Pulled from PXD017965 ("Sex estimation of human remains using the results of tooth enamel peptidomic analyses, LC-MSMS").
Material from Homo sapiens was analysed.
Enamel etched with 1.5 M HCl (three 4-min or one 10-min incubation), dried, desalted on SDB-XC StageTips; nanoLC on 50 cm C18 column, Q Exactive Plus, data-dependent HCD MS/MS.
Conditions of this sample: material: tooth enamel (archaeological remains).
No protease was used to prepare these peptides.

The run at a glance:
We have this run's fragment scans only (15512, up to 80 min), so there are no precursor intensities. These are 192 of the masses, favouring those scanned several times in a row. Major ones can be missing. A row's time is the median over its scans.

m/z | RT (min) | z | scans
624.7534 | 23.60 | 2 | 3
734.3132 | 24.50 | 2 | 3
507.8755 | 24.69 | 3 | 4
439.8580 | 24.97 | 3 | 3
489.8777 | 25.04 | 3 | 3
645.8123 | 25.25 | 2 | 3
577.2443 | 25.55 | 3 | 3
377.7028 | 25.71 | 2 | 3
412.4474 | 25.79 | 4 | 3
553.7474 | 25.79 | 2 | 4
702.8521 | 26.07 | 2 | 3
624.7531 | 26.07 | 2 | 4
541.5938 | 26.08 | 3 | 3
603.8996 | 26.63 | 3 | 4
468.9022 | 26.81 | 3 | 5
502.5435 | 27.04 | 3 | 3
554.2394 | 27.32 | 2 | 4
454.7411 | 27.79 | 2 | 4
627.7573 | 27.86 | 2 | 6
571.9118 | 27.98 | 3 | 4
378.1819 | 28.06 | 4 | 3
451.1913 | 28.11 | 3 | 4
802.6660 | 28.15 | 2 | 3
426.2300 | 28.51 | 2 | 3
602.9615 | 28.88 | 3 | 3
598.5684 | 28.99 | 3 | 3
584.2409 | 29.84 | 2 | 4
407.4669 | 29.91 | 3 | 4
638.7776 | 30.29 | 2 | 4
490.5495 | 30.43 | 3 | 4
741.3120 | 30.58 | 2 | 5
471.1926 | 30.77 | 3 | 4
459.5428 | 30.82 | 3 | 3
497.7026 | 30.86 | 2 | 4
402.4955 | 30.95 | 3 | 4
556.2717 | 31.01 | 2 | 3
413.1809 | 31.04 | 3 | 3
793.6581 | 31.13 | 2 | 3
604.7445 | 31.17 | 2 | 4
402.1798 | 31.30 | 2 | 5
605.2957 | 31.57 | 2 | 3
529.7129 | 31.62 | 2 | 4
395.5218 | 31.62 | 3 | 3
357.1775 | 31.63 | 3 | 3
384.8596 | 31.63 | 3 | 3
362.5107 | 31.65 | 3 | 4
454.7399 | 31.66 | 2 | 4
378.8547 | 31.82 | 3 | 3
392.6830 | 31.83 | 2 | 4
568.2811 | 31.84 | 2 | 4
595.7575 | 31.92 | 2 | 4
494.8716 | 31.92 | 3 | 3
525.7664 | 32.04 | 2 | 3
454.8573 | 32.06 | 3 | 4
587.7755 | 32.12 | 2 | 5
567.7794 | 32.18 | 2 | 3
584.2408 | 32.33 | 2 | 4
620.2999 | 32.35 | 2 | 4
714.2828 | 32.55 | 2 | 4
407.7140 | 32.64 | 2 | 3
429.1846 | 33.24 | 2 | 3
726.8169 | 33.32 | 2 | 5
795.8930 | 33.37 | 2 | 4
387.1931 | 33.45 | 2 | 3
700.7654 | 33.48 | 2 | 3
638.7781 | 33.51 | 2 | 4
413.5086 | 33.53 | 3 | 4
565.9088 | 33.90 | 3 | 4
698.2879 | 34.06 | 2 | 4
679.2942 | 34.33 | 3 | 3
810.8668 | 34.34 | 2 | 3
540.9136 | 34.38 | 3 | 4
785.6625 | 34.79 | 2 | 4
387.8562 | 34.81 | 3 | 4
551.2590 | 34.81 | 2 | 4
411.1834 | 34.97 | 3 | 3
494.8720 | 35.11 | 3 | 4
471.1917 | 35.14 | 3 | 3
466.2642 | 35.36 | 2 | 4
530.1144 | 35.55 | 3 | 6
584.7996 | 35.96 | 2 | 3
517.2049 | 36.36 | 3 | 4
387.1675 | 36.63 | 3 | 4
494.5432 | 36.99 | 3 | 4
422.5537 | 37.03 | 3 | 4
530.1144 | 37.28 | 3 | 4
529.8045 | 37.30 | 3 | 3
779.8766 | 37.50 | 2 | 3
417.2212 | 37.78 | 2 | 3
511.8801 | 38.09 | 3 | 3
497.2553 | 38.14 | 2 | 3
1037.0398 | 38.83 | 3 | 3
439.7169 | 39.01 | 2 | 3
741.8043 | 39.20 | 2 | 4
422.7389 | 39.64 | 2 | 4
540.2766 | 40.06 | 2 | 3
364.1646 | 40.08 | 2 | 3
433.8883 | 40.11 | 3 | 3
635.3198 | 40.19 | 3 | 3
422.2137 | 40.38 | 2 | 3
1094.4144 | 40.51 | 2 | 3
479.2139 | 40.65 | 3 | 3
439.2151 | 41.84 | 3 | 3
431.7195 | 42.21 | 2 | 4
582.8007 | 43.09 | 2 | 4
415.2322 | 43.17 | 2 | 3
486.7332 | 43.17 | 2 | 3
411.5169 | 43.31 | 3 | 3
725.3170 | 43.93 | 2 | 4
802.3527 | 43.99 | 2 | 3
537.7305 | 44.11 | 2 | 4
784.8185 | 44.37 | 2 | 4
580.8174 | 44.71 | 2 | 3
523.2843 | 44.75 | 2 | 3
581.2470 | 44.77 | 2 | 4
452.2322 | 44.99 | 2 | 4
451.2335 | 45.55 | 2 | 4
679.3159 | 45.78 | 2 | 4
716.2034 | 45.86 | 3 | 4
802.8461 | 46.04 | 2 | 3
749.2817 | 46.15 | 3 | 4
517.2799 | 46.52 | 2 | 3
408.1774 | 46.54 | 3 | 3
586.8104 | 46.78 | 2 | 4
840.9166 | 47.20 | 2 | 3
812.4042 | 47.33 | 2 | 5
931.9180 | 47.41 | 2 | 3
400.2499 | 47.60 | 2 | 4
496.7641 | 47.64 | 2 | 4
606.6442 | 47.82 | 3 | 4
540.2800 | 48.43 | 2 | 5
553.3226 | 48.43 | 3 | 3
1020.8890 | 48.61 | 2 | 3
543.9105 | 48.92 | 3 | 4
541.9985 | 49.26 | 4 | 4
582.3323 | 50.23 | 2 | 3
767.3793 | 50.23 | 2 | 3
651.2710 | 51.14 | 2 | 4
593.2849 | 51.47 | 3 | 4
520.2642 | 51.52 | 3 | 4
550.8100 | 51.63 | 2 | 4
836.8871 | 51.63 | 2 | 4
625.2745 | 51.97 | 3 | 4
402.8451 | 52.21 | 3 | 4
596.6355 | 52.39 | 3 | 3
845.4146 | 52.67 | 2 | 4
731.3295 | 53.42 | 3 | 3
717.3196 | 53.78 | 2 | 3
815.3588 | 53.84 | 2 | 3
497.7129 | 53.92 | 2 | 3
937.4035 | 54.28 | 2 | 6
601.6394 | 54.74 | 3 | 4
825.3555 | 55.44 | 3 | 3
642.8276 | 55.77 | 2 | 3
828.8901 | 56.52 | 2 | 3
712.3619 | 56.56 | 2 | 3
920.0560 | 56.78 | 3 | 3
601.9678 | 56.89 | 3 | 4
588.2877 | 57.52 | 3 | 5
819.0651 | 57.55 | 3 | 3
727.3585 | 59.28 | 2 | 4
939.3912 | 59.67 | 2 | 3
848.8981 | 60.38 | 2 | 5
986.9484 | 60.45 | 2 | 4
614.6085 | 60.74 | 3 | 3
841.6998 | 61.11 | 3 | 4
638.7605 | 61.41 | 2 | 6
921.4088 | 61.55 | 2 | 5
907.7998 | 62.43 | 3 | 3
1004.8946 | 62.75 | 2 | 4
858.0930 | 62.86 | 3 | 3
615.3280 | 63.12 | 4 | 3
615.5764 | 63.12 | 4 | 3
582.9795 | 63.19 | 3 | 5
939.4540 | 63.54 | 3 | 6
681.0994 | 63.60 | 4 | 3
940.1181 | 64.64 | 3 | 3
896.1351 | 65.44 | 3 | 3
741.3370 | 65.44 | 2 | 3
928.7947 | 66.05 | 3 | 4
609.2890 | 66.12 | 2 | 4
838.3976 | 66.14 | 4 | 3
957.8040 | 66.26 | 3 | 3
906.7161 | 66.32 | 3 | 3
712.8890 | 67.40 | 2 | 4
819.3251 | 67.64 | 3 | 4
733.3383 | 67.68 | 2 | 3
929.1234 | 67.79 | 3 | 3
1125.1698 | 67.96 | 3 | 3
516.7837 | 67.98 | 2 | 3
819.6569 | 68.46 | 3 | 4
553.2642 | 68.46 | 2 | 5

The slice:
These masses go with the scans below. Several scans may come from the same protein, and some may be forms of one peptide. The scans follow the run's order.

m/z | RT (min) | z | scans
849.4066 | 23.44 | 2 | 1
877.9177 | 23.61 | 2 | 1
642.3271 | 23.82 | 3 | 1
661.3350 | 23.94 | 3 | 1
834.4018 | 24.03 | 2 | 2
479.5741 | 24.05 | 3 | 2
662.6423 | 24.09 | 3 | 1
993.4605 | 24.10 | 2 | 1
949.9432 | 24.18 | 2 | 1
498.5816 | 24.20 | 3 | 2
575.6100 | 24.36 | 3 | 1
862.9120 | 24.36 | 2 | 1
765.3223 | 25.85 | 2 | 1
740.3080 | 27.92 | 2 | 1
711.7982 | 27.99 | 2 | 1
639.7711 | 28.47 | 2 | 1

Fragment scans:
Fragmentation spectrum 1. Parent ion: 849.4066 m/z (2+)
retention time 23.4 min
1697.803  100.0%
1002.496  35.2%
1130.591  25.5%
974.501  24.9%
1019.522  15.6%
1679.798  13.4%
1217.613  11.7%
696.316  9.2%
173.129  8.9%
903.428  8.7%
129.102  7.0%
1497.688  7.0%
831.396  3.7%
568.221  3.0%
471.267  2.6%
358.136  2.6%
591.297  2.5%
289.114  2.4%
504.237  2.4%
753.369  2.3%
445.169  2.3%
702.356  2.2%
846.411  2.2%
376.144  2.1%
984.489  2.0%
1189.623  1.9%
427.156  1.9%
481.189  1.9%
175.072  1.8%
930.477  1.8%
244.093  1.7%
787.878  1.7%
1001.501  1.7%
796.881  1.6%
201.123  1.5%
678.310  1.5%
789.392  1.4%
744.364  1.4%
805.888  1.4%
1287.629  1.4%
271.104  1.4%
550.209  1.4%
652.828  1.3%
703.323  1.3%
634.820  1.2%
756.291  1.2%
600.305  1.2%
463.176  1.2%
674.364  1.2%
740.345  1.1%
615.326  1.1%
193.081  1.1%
Top candidate: SIGGRGSSSGGVKSSGGSSS (very strong)
Fragment annotation: 173.13 a2 | 175.07 y2-H2O | 193.08 y2 | 201.12 b2 | 289.11 internal-SSGG | 376.14 y5-H2O | 463.18 y6-H2O | 471.27 b5 | 481.19 y6 | 550.21 y7-H2O | 568.22 y7 | 600.31 b14-H2O(2+) | 615.33 b7 | 652.83 b15(2+) | 678.31 y8-H2O | 696.32 y8 | 702.36 b8 | 740.35 y18-H2O(2+) | 744.36 b18-H2O(2+) | 753.37 b18(2+) | 787.88 b19-H2O(2+) | 789.39 b9 | 796.88 b19(2+) | 805.89 y19(2+) | 846.41 b10 | 903.43 b11 | 974.50 a12 | 984.49 b12-H2O | 1002.50 b12 | 1130.59 b13 | 1189.62 a14 | 1217.61 b14 | 1287.63 b15-NH3 | 1497.69 y18 | 1697.80 prec

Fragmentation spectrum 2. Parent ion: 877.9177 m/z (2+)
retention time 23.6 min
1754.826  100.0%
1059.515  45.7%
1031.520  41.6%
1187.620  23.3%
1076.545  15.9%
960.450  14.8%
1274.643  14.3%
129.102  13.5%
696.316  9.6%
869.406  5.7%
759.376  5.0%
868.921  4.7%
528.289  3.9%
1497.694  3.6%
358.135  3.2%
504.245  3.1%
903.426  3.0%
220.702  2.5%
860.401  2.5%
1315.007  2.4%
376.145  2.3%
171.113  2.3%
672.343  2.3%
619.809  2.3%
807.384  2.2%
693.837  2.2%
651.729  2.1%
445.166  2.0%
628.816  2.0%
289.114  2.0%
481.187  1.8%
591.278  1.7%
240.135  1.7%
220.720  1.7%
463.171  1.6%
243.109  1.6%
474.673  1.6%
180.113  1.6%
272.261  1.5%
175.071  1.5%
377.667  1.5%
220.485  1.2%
Compared with scan 1, the neutral mass is about 57.02 Da heavier. The peaks in common include scan 1's y6, y8 and y18. Shifted by that mass: that scan's b5 to 528.29 (b6 here), b7 to 672.34 (b8 here), b8 to 759.38 (b9 here), b10 to 903.43 (b11 here), b11 to 960.45 (b12 here).
Top candidate: GSIGGRGSSSGGVKSSGGSSS (strong)
Fragment annotation: 171.11 internal-IG | 175.07 y2-H2O | 240.14 b3-H2O | 289.11 internal-SSGG | 376.15 y5-H2O | 463.17 y6-H2O | 481.19 y6 | 528.29 b6 | 628.82 b15-H2O(2+) | 672.34 b8 | 696.32 y8 | 759.38 b9 | 868.92 prec-H2O(2+) | 869.41 prec-NH3(2+) | 903.43 b11 | 960.45 b12 | 1031.52 a13 | 1059.52 b13 | 1187.62 b14 | 1274.64 b15 | 1497.69 y18 | 1754.83 prec

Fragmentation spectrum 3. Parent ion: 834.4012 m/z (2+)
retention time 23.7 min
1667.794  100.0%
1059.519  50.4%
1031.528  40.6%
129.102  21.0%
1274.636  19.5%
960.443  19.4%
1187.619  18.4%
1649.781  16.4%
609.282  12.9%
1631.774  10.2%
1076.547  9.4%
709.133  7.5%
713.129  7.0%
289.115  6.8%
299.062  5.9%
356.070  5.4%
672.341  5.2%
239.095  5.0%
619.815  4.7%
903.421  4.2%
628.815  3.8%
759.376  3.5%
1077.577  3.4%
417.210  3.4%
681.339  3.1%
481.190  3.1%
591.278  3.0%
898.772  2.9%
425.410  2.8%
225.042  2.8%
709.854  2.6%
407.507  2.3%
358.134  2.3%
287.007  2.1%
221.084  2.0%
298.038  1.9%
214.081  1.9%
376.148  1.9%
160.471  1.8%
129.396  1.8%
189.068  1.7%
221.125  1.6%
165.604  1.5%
Against scan 2, this peptide measures about 87.03 Da lighter. The peaks in common include that scan's b8, b9, b11, b12, b13, b14 and b15. Moved by the same mass: scan 2's y8 to 609.28 (y7 here).
Top candidate: GSIGGRGSSSGGVKSSGGSS (strong)
Fragment annotation: 289.12 y4-H2O | 376.15 y5-H2O | 481.19 y6 | 591.28 y7-H2O | 609.28 y7 | 628.82 b15-H2O(2+) | 672.34 b8 | 681.34 b16(2+) | 709.85 b17(2+) | 759.38 b9 | 903.42 b11 | 960.44 b12 | 1031.53 a13 | 1059.52 b13 | 1187.62 b14 | 1274.64 b15 | 1667.79 prec

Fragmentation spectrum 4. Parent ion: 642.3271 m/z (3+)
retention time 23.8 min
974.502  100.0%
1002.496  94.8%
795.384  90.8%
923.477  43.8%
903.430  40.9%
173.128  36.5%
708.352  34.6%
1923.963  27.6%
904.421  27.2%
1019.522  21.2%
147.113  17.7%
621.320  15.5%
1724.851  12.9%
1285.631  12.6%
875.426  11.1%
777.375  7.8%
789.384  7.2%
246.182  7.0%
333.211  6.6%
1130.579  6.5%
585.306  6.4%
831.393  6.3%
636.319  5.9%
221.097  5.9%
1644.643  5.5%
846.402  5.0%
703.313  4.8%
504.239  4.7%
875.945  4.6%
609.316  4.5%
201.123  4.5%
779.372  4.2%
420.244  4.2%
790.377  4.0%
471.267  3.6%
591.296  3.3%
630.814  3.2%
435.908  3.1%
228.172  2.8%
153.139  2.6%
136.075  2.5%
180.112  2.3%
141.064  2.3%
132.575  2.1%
Compared with scan 1, this peptide measures about 227.16 Da heavier. Recurring here: scan 1's b2, b5, b9, b10, b11 and b12. Shifted by that mass: scan 1's y2 to 420.24 (y4 here), y6 to 708.35 (y8 here), y7 to 795.38 (y9 here), y8 to 923.48 (y10 here), y18 to 1724.85 (y20 here).
Top candidate: SIGGRGSSSGGVKSSGGSSSVK (very strong)
Fragment annotation: 147.11 y1 | 173.13 a2 | 201.12 b2 | 228.17 y2-H2O | 246.18 y2 | 333.21 y3 | 420.24 y4 | 471.27 b5 | 609.32 b14(2+) | 621.32 y7 | 636.32 prec-H2O(3+) | 708.35 y8 | 777.38 y9-H2O | 789.38 b9 | 795.38 y9 | 831.39 b20-H2O(2+) | 846.40 b10 | 903.43 b11 | 923.48 y10 | 974.50 a12 | 1002.50 b12 | 1724.85 y20

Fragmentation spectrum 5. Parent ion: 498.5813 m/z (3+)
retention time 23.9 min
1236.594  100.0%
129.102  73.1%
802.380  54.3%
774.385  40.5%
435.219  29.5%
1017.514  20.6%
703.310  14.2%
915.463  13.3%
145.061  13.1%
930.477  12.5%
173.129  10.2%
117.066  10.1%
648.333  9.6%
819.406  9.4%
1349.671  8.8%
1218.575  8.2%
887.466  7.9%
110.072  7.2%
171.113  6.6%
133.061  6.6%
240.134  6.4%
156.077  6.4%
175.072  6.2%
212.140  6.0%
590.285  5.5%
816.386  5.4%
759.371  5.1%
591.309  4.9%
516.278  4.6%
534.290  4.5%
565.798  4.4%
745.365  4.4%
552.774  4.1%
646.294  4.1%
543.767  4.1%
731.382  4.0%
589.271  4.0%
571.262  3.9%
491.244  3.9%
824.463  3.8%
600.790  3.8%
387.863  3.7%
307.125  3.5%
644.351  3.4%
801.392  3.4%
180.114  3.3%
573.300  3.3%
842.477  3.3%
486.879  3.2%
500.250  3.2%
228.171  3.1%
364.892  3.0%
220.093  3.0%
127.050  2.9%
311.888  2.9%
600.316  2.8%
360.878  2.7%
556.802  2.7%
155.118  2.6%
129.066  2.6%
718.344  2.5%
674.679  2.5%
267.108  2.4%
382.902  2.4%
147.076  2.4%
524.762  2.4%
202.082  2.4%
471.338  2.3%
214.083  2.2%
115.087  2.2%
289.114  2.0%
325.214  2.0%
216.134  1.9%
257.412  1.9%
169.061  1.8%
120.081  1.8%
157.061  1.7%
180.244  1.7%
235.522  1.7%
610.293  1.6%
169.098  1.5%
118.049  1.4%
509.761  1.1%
Relative to scan 3, the neutral mass is about 174.07 Da lighter. Recurring here: scan 3's b9. Shifted by that mass: scan 3's y6 to 307.13 (y4 here), y7 to 435.22 (y5 here).
Top candidate: GSIGGRGSSSGGVKSSGG (very strong)
Fragment annotation: 117.07 a2 | 127.05 b2-H2O | 133.06 y2 | 145.06 b2 | 202.08 y3-H2O | 220.09 y3 | 240.13 b3-H2O | 289.11 y4-H2O | 307.13 y4 | 435.22 y5 | 516.28 y6-H2O | 534.29 y6 | 552.77 y13-H2O(2+) | 573.30 y7-H2O | 590.29 y14(2+) | 591.31 y7 | 610.29 y15-NH3(2+) | 648.33 y8 | 718.34 y9-NH3 | 731.38 a9 | 759.37 b9 | 1218.58 y15-H2O | 1236.59 y15 | 1349.67 y16

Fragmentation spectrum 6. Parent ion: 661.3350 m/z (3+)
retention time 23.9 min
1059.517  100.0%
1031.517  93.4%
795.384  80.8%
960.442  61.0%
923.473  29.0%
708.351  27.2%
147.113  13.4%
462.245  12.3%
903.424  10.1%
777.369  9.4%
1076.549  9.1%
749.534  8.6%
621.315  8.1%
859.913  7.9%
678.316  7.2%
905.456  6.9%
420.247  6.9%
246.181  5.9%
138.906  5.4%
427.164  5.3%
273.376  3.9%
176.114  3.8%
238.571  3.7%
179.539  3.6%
Relative to scan 4, this peptide measures about 57.02 Da heavier. Shared peaks include scan 4's y1, y2, y4, y7, y8, y9 and y10. Moved by the same mass: scan 4's b10 to 903.42 (b11 here), b11 to 960.44 (b12 here), b12 to 1059.52 (b13 here).
Top candidate: GSIGGRGSSSGGVKSSGGSSSVK (strong)
Fragment annotation: 147.11 y1 | 246.18 y2 | 420.25 y4 | 462.25 y10(2+) | 621.32 y7 | 708.35 y8 | 777.37 y9-H2O | 795.38 y9 | 859.91 b21-H2O(2+) | 903.42 b11 | 905.46 y10-H2O | 923.47 y10 | 960.44 b12 | 1031.52 a13 | 1059.52 b13

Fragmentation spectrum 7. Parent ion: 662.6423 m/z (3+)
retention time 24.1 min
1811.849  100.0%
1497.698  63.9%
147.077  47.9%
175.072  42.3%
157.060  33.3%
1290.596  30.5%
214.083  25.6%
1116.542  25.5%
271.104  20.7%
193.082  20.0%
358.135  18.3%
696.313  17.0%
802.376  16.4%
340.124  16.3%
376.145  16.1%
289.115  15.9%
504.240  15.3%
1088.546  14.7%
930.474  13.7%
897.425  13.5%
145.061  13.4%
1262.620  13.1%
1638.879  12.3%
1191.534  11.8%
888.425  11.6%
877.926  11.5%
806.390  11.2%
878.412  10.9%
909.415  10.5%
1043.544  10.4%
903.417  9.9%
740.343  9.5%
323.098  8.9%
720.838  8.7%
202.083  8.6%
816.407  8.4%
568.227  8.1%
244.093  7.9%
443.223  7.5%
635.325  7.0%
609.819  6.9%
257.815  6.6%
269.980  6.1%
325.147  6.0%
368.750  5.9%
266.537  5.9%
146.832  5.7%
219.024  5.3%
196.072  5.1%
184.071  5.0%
Against scan 2, this peptide measures about 231.08 Da heavier. Shared peaks include that scan's y8 and y18. Moved by the same mass: that scan's b8 to 903.42 (b11 here), b12 to 1191.53 (b15 here), b13 to 1290.60 (b16 here).
Top candidate: SSGGSIGGRGSSSGGVKSSGGSSS (very strong)
Fragment annotation: 145.06 internal-SG | 147.08 a2 | 157.06 b2-H2O | 175.07 b2 | 184.07 internal-SGG-H2O | 193.08 y2 | 202.08 internal-SGG | 214.08 b3-H2O | 271.10 b4-H2O | 289.12 b4 | 358.14 b5-H2O | 376.15 b5 | 568.23 y7 | 696.31 y8 | 720.84 y17(2+) | 740.34 y18-H2O(2+) | 816.41 b10 | 877.93 y21(2+) | 888.43 b22-H2O(2+) | 897.43 b22(2+) | 903.42 b11 | 909.42 y11 | 1191.53 b15 | 1290.60 b16 | 1497.70 y18 | 1811.85 y22

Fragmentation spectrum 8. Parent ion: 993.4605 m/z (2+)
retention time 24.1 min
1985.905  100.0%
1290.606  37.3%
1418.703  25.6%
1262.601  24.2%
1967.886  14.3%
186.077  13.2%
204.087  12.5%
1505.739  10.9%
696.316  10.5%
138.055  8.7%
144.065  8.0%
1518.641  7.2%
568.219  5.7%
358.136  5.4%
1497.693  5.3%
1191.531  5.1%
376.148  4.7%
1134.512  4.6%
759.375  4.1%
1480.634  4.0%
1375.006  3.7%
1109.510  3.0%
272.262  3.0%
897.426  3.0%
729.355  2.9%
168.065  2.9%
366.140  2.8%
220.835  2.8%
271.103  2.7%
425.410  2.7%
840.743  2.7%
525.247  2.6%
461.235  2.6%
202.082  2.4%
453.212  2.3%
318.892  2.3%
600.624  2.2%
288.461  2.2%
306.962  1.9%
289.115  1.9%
The same neutral mass as scan 7, in a different charge state and at about the same time. The peaks in common include scan 7's b4, b5, b15, b16, b22(2+), y7, y8 and y18.
Top candidate: SSGGSIGGRGSSSGGVKSSGGSSS (strong)
Fragment annotation: 202.08 internal-SGG | 271.10 b4-H2O | 289.12 b4 | 358.14 b5-H2O | 376.15 b5 | 568.22 y7 | 696.32 y8 | 759.38 b9 | 897.43 b22(2+) | 1134.51 b14 | 1191.53 b15 | 1290.61 b16 | 1418.70 b17 | 1497.69 y18 | 1505.74 b18 | 1985.91 prec

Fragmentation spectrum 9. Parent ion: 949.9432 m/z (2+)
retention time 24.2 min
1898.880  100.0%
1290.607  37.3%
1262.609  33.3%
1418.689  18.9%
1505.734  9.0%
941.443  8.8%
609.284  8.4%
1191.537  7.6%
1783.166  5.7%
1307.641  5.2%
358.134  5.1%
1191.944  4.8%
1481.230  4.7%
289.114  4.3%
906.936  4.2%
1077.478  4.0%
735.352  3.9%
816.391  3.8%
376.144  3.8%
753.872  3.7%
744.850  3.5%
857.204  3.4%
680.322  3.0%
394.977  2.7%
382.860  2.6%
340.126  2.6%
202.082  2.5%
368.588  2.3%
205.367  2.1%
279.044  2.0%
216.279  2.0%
Against scan 7, the neutral mass is about 87.03 Da lighter. Shared peaks include that scan's b4, b5, b10, b15 and b16. Shifted by that mass: scan 7's y8 to 609.28 (y7 here).
Top candidate: SSGGSIGGRGSSSGGVKSSGGSS (strong)
Fragment annotation: 202.08 internal-SGG | 289.11 b4 | 358.13 b5-H2O | 376.14 b5 | 609.28 y7 | 744.85 b18-NH3(2+) | 753.87 y18-NH3(2+) | 816.39 b10 | 941.44 prec-NH3(2+) | 1077.48 b13 | 1191.54 b15 | 1262.61 a16 | 1290.61 b16 | 1418.69 b17 | 1505.73 b18 | 1898.88 prec

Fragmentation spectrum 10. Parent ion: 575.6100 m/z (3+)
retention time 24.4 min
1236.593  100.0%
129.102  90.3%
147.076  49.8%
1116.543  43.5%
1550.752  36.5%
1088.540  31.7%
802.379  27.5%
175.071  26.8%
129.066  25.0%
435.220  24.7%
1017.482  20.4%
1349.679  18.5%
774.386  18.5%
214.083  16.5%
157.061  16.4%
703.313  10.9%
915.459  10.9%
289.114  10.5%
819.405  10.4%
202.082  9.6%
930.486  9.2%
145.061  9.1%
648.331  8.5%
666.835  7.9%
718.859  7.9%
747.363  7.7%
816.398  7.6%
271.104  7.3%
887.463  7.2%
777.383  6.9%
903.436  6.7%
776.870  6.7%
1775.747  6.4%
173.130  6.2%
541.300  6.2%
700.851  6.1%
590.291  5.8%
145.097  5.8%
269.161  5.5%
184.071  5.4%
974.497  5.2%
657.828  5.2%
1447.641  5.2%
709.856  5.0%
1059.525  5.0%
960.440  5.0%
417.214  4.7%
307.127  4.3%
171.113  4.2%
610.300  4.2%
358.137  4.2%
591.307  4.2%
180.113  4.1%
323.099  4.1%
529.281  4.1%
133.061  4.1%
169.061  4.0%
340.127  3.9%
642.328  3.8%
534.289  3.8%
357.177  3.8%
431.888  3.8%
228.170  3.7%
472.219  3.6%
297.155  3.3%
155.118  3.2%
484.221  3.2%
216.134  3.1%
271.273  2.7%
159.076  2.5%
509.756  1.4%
Against scan 9, the neutral mass is about 174.06 Da lighter. The peaks in common include that scan's b4 and b10. Shifted by that mass: that scan's y7 to 435.22 (y5 here).
Top candidate: SSGGSIGGRGSSSGGVKSSGG (very strong)
Fragment annotation: 133.06 y2 | 145.06 internal-SG | 147.08 a2 | 157.06 b2-H2O | 171.11 internal-IG | 175.07 b2 | 202.08 y3-H2O | 214.08 b3-H2O | 216.13 internal-KS | 228.17 internal-VK | 271.10 b4-H2O | 289.11 b4 | 307.13 y4 | 358.14 b5-H2O | 417.21 y5-H2O | 435.22 y5 | 534.29 y6 | 590.29 y14(2+) | 591.31 y7 | 648.33 y8 | 666.84 y16-NH3(2+) | 700.85 b17-H2O(2+) | 709.86 b17(2+) | 718.86 y17(2+) | 747.36 y18(2+) | 816.40 b10 | 903.44 b11 | 1236.59 y15 | 1349.68 y16 | 1550.75 y19

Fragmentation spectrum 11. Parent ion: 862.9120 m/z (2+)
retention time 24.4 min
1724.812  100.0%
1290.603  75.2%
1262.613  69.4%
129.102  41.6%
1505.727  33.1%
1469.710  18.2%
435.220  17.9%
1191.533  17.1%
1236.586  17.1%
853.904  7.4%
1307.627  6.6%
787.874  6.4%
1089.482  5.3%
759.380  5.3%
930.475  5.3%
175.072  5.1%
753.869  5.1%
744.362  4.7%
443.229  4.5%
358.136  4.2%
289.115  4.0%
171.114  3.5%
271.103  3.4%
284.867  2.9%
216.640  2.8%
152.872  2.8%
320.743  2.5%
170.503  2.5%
The same neutral mass as scan 10, at another charge and at about the same time. Recurring here: scan 10's b2, b4, y5 and y15.
Top candidate: SSGGSIGGRGSSSGGVKSSGG (strong)
Fragment annotation: 171.11 internal-IG | 175.07 b2 | 271.10 b4-H2O | 289.12 b4 | 358.14 b5-H2O | 435.22 y5 | 744.36 b18-H2O(2+) | 759.38 b9 | 787.87 b19-H2O(2+) | 853.90 prec-H2O(2+) | 1191.53 b15 | 1236.59 y15 | 1262.61 a16 | 1290.60 b16 | 1505.73 b18 | 1724.81 prec

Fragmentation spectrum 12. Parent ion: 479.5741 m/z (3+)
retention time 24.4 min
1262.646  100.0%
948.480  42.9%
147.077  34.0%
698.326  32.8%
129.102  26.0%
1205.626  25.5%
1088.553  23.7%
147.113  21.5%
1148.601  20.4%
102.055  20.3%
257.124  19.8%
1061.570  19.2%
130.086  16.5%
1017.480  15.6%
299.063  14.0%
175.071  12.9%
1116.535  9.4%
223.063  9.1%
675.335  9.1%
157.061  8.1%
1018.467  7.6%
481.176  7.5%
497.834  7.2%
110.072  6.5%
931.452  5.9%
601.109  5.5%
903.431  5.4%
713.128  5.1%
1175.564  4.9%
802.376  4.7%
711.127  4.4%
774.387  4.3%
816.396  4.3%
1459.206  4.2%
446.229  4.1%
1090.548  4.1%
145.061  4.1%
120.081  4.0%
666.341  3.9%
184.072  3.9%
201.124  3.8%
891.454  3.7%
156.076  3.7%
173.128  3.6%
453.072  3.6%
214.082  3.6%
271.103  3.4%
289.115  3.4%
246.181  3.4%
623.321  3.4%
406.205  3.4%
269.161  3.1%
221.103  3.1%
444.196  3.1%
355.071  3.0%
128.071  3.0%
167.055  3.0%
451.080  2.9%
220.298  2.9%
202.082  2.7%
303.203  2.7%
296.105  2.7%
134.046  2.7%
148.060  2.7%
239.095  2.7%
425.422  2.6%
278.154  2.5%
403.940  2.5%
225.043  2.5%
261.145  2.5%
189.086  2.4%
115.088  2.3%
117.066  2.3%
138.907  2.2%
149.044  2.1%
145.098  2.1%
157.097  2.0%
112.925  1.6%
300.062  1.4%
Relative to scan 10, this peptide measures about 288.11 Da lighter. Recurring here: scan 10's b2, b4, b10 and b11. Shifted by that mass: scan 10's y5 to 147.11 (y1 here), y6 to 246.18 (y2 here), y7 to 303.20 (y3 here), y15 to 948.48 (y11 here), y16 to 1061.57 (y12 here).
Top candidate: SSGGSIGGRGSSSGGVK (very strong)
Fragment annotation: 117.07 internal-SG-CO | 129.10 y1-H2O | 130.09 y1-NH3 | 145.06 internal-SG | 147.08 a2 | 147.11 y1 | 157.06 b2-H2O | 157.10 internal-GV | 173.13 internal-SI-CO | 175.07 b2 | 184.07 internal-SGG-H2O | 201.12 internal-SI | 202.08 internal-SGG | 214.08 b3-H2O | 246.18 y2 | 271.10 b4-H2O | 289.12 b4 | 303.20 y3 | 666.34 y16-H2O(2+) | 675.34 y16(2+) | 816.40 b10 | 891.45 y10 | 903.43 b11 | 931.45 y11-NH3 | 948.48 y11 | 1061.57 y12 | 1148.60 y13 | 1205.63 y14 | 1262.65 y15

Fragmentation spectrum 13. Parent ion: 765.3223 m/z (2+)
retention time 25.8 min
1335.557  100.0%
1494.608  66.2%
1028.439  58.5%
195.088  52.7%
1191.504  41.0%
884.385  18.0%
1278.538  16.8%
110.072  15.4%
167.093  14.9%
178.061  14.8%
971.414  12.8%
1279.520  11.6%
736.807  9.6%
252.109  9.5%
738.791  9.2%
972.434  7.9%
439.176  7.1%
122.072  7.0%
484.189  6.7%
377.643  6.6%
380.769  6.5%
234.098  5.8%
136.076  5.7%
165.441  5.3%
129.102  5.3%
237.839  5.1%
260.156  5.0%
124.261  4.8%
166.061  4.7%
Top candidate: GHGSYGSGSSSGGYRGG (very strong)
Fragment annotation: 110.07 imm H | 136.08 imm Y | 167.09 a2 | 195.09 b2 | 234.10 b3-H2O | 252.11 b3 | 439.18 b10(2+) | 484.19 b5-H2O | 736.81 y16(2+) | 884.39 y10 | 971.41 y11 | 1028.44 y12 | 1191.50 y13 | 1278.54 y14 | 1335.56 y15

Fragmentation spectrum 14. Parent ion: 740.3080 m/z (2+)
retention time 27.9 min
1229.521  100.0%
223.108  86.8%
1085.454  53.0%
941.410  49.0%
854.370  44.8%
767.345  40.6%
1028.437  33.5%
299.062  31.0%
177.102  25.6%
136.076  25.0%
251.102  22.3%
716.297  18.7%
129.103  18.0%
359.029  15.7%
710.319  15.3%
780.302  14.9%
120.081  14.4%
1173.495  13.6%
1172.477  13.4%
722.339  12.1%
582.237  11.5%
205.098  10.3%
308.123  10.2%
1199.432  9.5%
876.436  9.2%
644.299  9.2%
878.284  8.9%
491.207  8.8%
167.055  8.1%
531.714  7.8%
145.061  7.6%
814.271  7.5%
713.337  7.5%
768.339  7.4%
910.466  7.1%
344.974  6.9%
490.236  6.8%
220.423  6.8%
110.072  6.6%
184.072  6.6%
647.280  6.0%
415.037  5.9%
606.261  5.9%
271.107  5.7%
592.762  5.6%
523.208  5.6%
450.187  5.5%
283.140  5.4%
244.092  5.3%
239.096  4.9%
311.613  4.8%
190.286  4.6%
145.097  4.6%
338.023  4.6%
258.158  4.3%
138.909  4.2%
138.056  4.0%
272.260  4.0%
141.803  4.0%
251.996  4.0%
Top candidate: SYGSGSSSGGYRGGSGG (very strong)
Fragment annotation: 136.08 imm Y | 145.06 internal-GS | 223.11 a2 | 251.10 b2 | 308.12 b3 | 490.24 y6 | 606.26 y15-H2O(2+) | 710.32 y8 | 767.35 y9 | 854.37 y10 | 941.41 y11 | 1028.44 y12 | 1085.45 y13 | 1172.48 y14 | 1229.52 y15

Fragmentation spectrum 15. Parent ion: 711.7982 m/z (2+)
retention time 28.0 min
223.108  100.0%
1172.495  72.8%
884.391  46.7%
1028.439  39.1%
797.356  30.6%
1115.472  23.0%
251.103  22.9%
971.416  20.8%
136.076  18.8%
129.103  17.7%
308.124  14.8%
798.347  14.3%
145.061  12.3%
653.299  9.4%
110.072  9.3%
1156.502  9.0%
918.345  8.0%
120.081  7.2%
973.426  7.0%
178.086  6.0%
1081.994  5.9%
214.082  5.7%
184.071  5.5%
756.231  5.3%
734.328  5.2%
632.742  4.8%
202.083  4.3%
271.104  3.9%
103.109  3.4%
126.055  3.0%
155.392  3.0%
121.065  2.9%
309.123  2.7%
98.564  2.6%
Compared with scan 14, this peptide measures about 57.02 Da lighter. Shared peaks include that scan's b2 and b3. Shifted by that mass: scan 14's y8 to 653.30 (y7 here), y10 to 797.36 (y9 here), y11 to 884.39 (y10 here), y12 to 971.42 (y11 here), y13 to 1028.44 (y12 here).
Top candidate: SYGSGSSSGGYRGGSG (strong)
Fragment annotation: 136.08 imm Y | 145.06 y2-H2O | 202.08 y3-H2O | 223.11 a2 | 251.10 b2 | 308.12 b3 | 653.30 y7 | 797.36 y9 | 884.39 y10 | 971.42 y11 | 1028.44 y12 | 1115.47 y13 | 1172.50 y14

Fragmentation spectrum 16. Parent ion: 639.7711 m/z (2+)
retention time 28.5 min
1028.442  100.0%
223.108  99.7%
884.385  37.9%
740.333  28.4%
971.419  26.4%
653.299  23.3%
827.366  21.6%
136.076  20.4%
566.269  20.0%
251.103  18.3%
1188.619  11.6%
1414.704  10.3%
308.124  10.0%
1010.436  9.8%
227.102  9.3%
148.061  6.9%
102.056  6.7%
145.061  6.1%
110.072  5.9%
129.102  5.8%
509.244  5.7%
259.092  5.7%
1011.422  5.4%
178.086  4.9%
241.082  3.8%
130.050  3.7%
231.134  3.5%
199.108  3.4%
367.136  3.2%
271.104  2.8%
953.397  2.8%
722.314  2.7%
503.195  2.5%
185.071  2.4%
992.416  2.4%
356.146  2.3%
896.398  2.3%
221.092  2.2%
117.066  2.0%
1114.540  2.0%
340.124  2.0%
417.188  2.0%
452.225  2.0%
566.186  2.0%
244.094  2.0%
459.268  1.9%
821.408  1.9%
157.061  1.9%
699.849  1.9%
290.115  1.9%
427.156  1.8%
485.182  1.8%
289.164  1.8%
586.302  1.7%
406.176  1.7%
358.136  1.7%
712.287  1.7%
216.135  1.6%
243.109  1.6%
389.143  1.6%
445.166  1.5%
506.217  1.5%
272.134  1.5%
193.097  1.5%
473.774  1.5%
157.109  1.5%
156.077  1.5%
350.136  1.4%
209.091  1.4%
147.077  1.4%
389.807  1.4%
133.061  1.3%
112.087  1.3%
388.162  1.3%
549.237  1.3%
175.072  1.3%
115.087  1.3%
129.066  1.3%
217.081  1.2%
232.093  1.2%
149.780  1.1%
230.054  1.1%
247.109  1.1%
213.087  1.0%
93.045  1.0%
Relative to scan 15, this peptide measures about 144.05 Da lighter. The peaks in common include that scan's b2 and b3. Shifted by that mass: scan 15's y7 to 509.24 (y5 here), y9 to 653.30 (y7 here), y10 to 740.33 (y8 here), y11 to 827.37 (y9 here), y12 to 884.39 (y10 here).
Top candidate: SYGSGSSSGGYRGG (very strong)
Fragment annotation: 112.09 imm R-NH3 | 117.07 internal-GS-CO | 133.06 y2 | 136.08 imm Y | 145.06 internal-GS | 147.08 internal-SS-CO | 157.06 internal-SS-H2O | 175.07 internal-SS | 193.10 internal-YG-CO | 221.09 internal-YG | 223.11 a2 | 232.09 internal-SGS | 251.10 b2 | 272.13 y3-NH3 | 289.16 y3 | 290.12 b3-H2O | 308.12 b3 | 452.23 y4 | 509.24 y5 | 549.24 y6-NH3 | 566.27 y6 | 653.30 y7 | 740.33 y8 | 827.37 y9 | 884.39 y10 | 971.42 y11 | 1010.44 y12-H2O | 1011.42 y12-NH3 | 1028.44 y12

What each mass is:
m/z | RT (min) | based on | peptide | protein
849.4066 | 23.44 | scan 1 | SIGGRGSSSGGVKSSGGSSS | KRT1 (or a close relative), a contaminant
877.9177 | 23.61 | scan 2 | GSIGGRGSSSGGVKSSGGSSS | KRT1 (or a close relative), a contaminant
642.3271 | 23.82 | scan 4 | SIGGRGSSSGGVKSSGGSSSVK | KRT1 (or a close relative), a contaminant
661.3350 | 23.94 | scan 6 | GSIGGRGSSSGGVKSSGGSSSVK | KRT1 (or a close relative), a contaminant
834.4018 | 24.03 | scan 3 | GSIGGRGSSSGGVKSSGGSS | KRT1 (or a close relative), a contaminant
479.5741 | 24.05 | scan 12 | SSGGSIGGRGSSSGGVK | KRT1 (or a close relative), a contaminant
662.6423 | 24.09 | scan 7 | SSGGSIGGRGSSSGGVKSSGGSSS | KRT1 (or a close relative), a contaminant
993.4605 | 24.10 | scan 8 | SSGGSIGGRGSSSGGVKSSGGSSS | KRT1 (or a close relative), a contaminant
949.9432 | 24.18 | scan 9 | SSGGSIGGRGSSSGGVKSSGGSS | KRT1 (or a close relative), a contaminant
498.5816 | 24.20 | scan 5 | GSIGGRGSSSGGVKSSGG | KRT1 (or a close relative), a contaminant
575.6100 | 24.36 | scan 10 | SSGGSIGGRGSSSGGVKSSGG | KRT1 (or a close relative), a contaminant
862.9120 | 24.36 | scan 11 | SSGGSIGGRGSSSGGVKSSGG | KRT1 (or a close relative), a contaminant
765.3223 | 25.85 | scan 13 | GHGSYGSGSSSGGYRGG | KRT1 (or a close relative), a contaminant
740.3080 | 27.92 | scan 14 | SYGSGSSSGGYRGGSGG | KRT1 (or a close relative), a contaminant
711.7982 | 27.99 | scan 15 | SYGSGSSSGGYRGGSG | KRT1 (or a close relative), a contaminant
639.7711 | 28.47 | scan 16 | SYGSGSSSGGYRGG | KRT1 (or a close relative), a contaminant

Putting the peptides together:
- Scans 1, 2, 3, 4, 5, 6, 7, 8, 9, 10, 11, 12, 13, 14, 15 and 16: 14 peptides of Keratin, type II cytoskeletal 1 (KRT1, P04264), a common contaminant. These scans cover residues 574-593 and 608-633 of its 644 residues.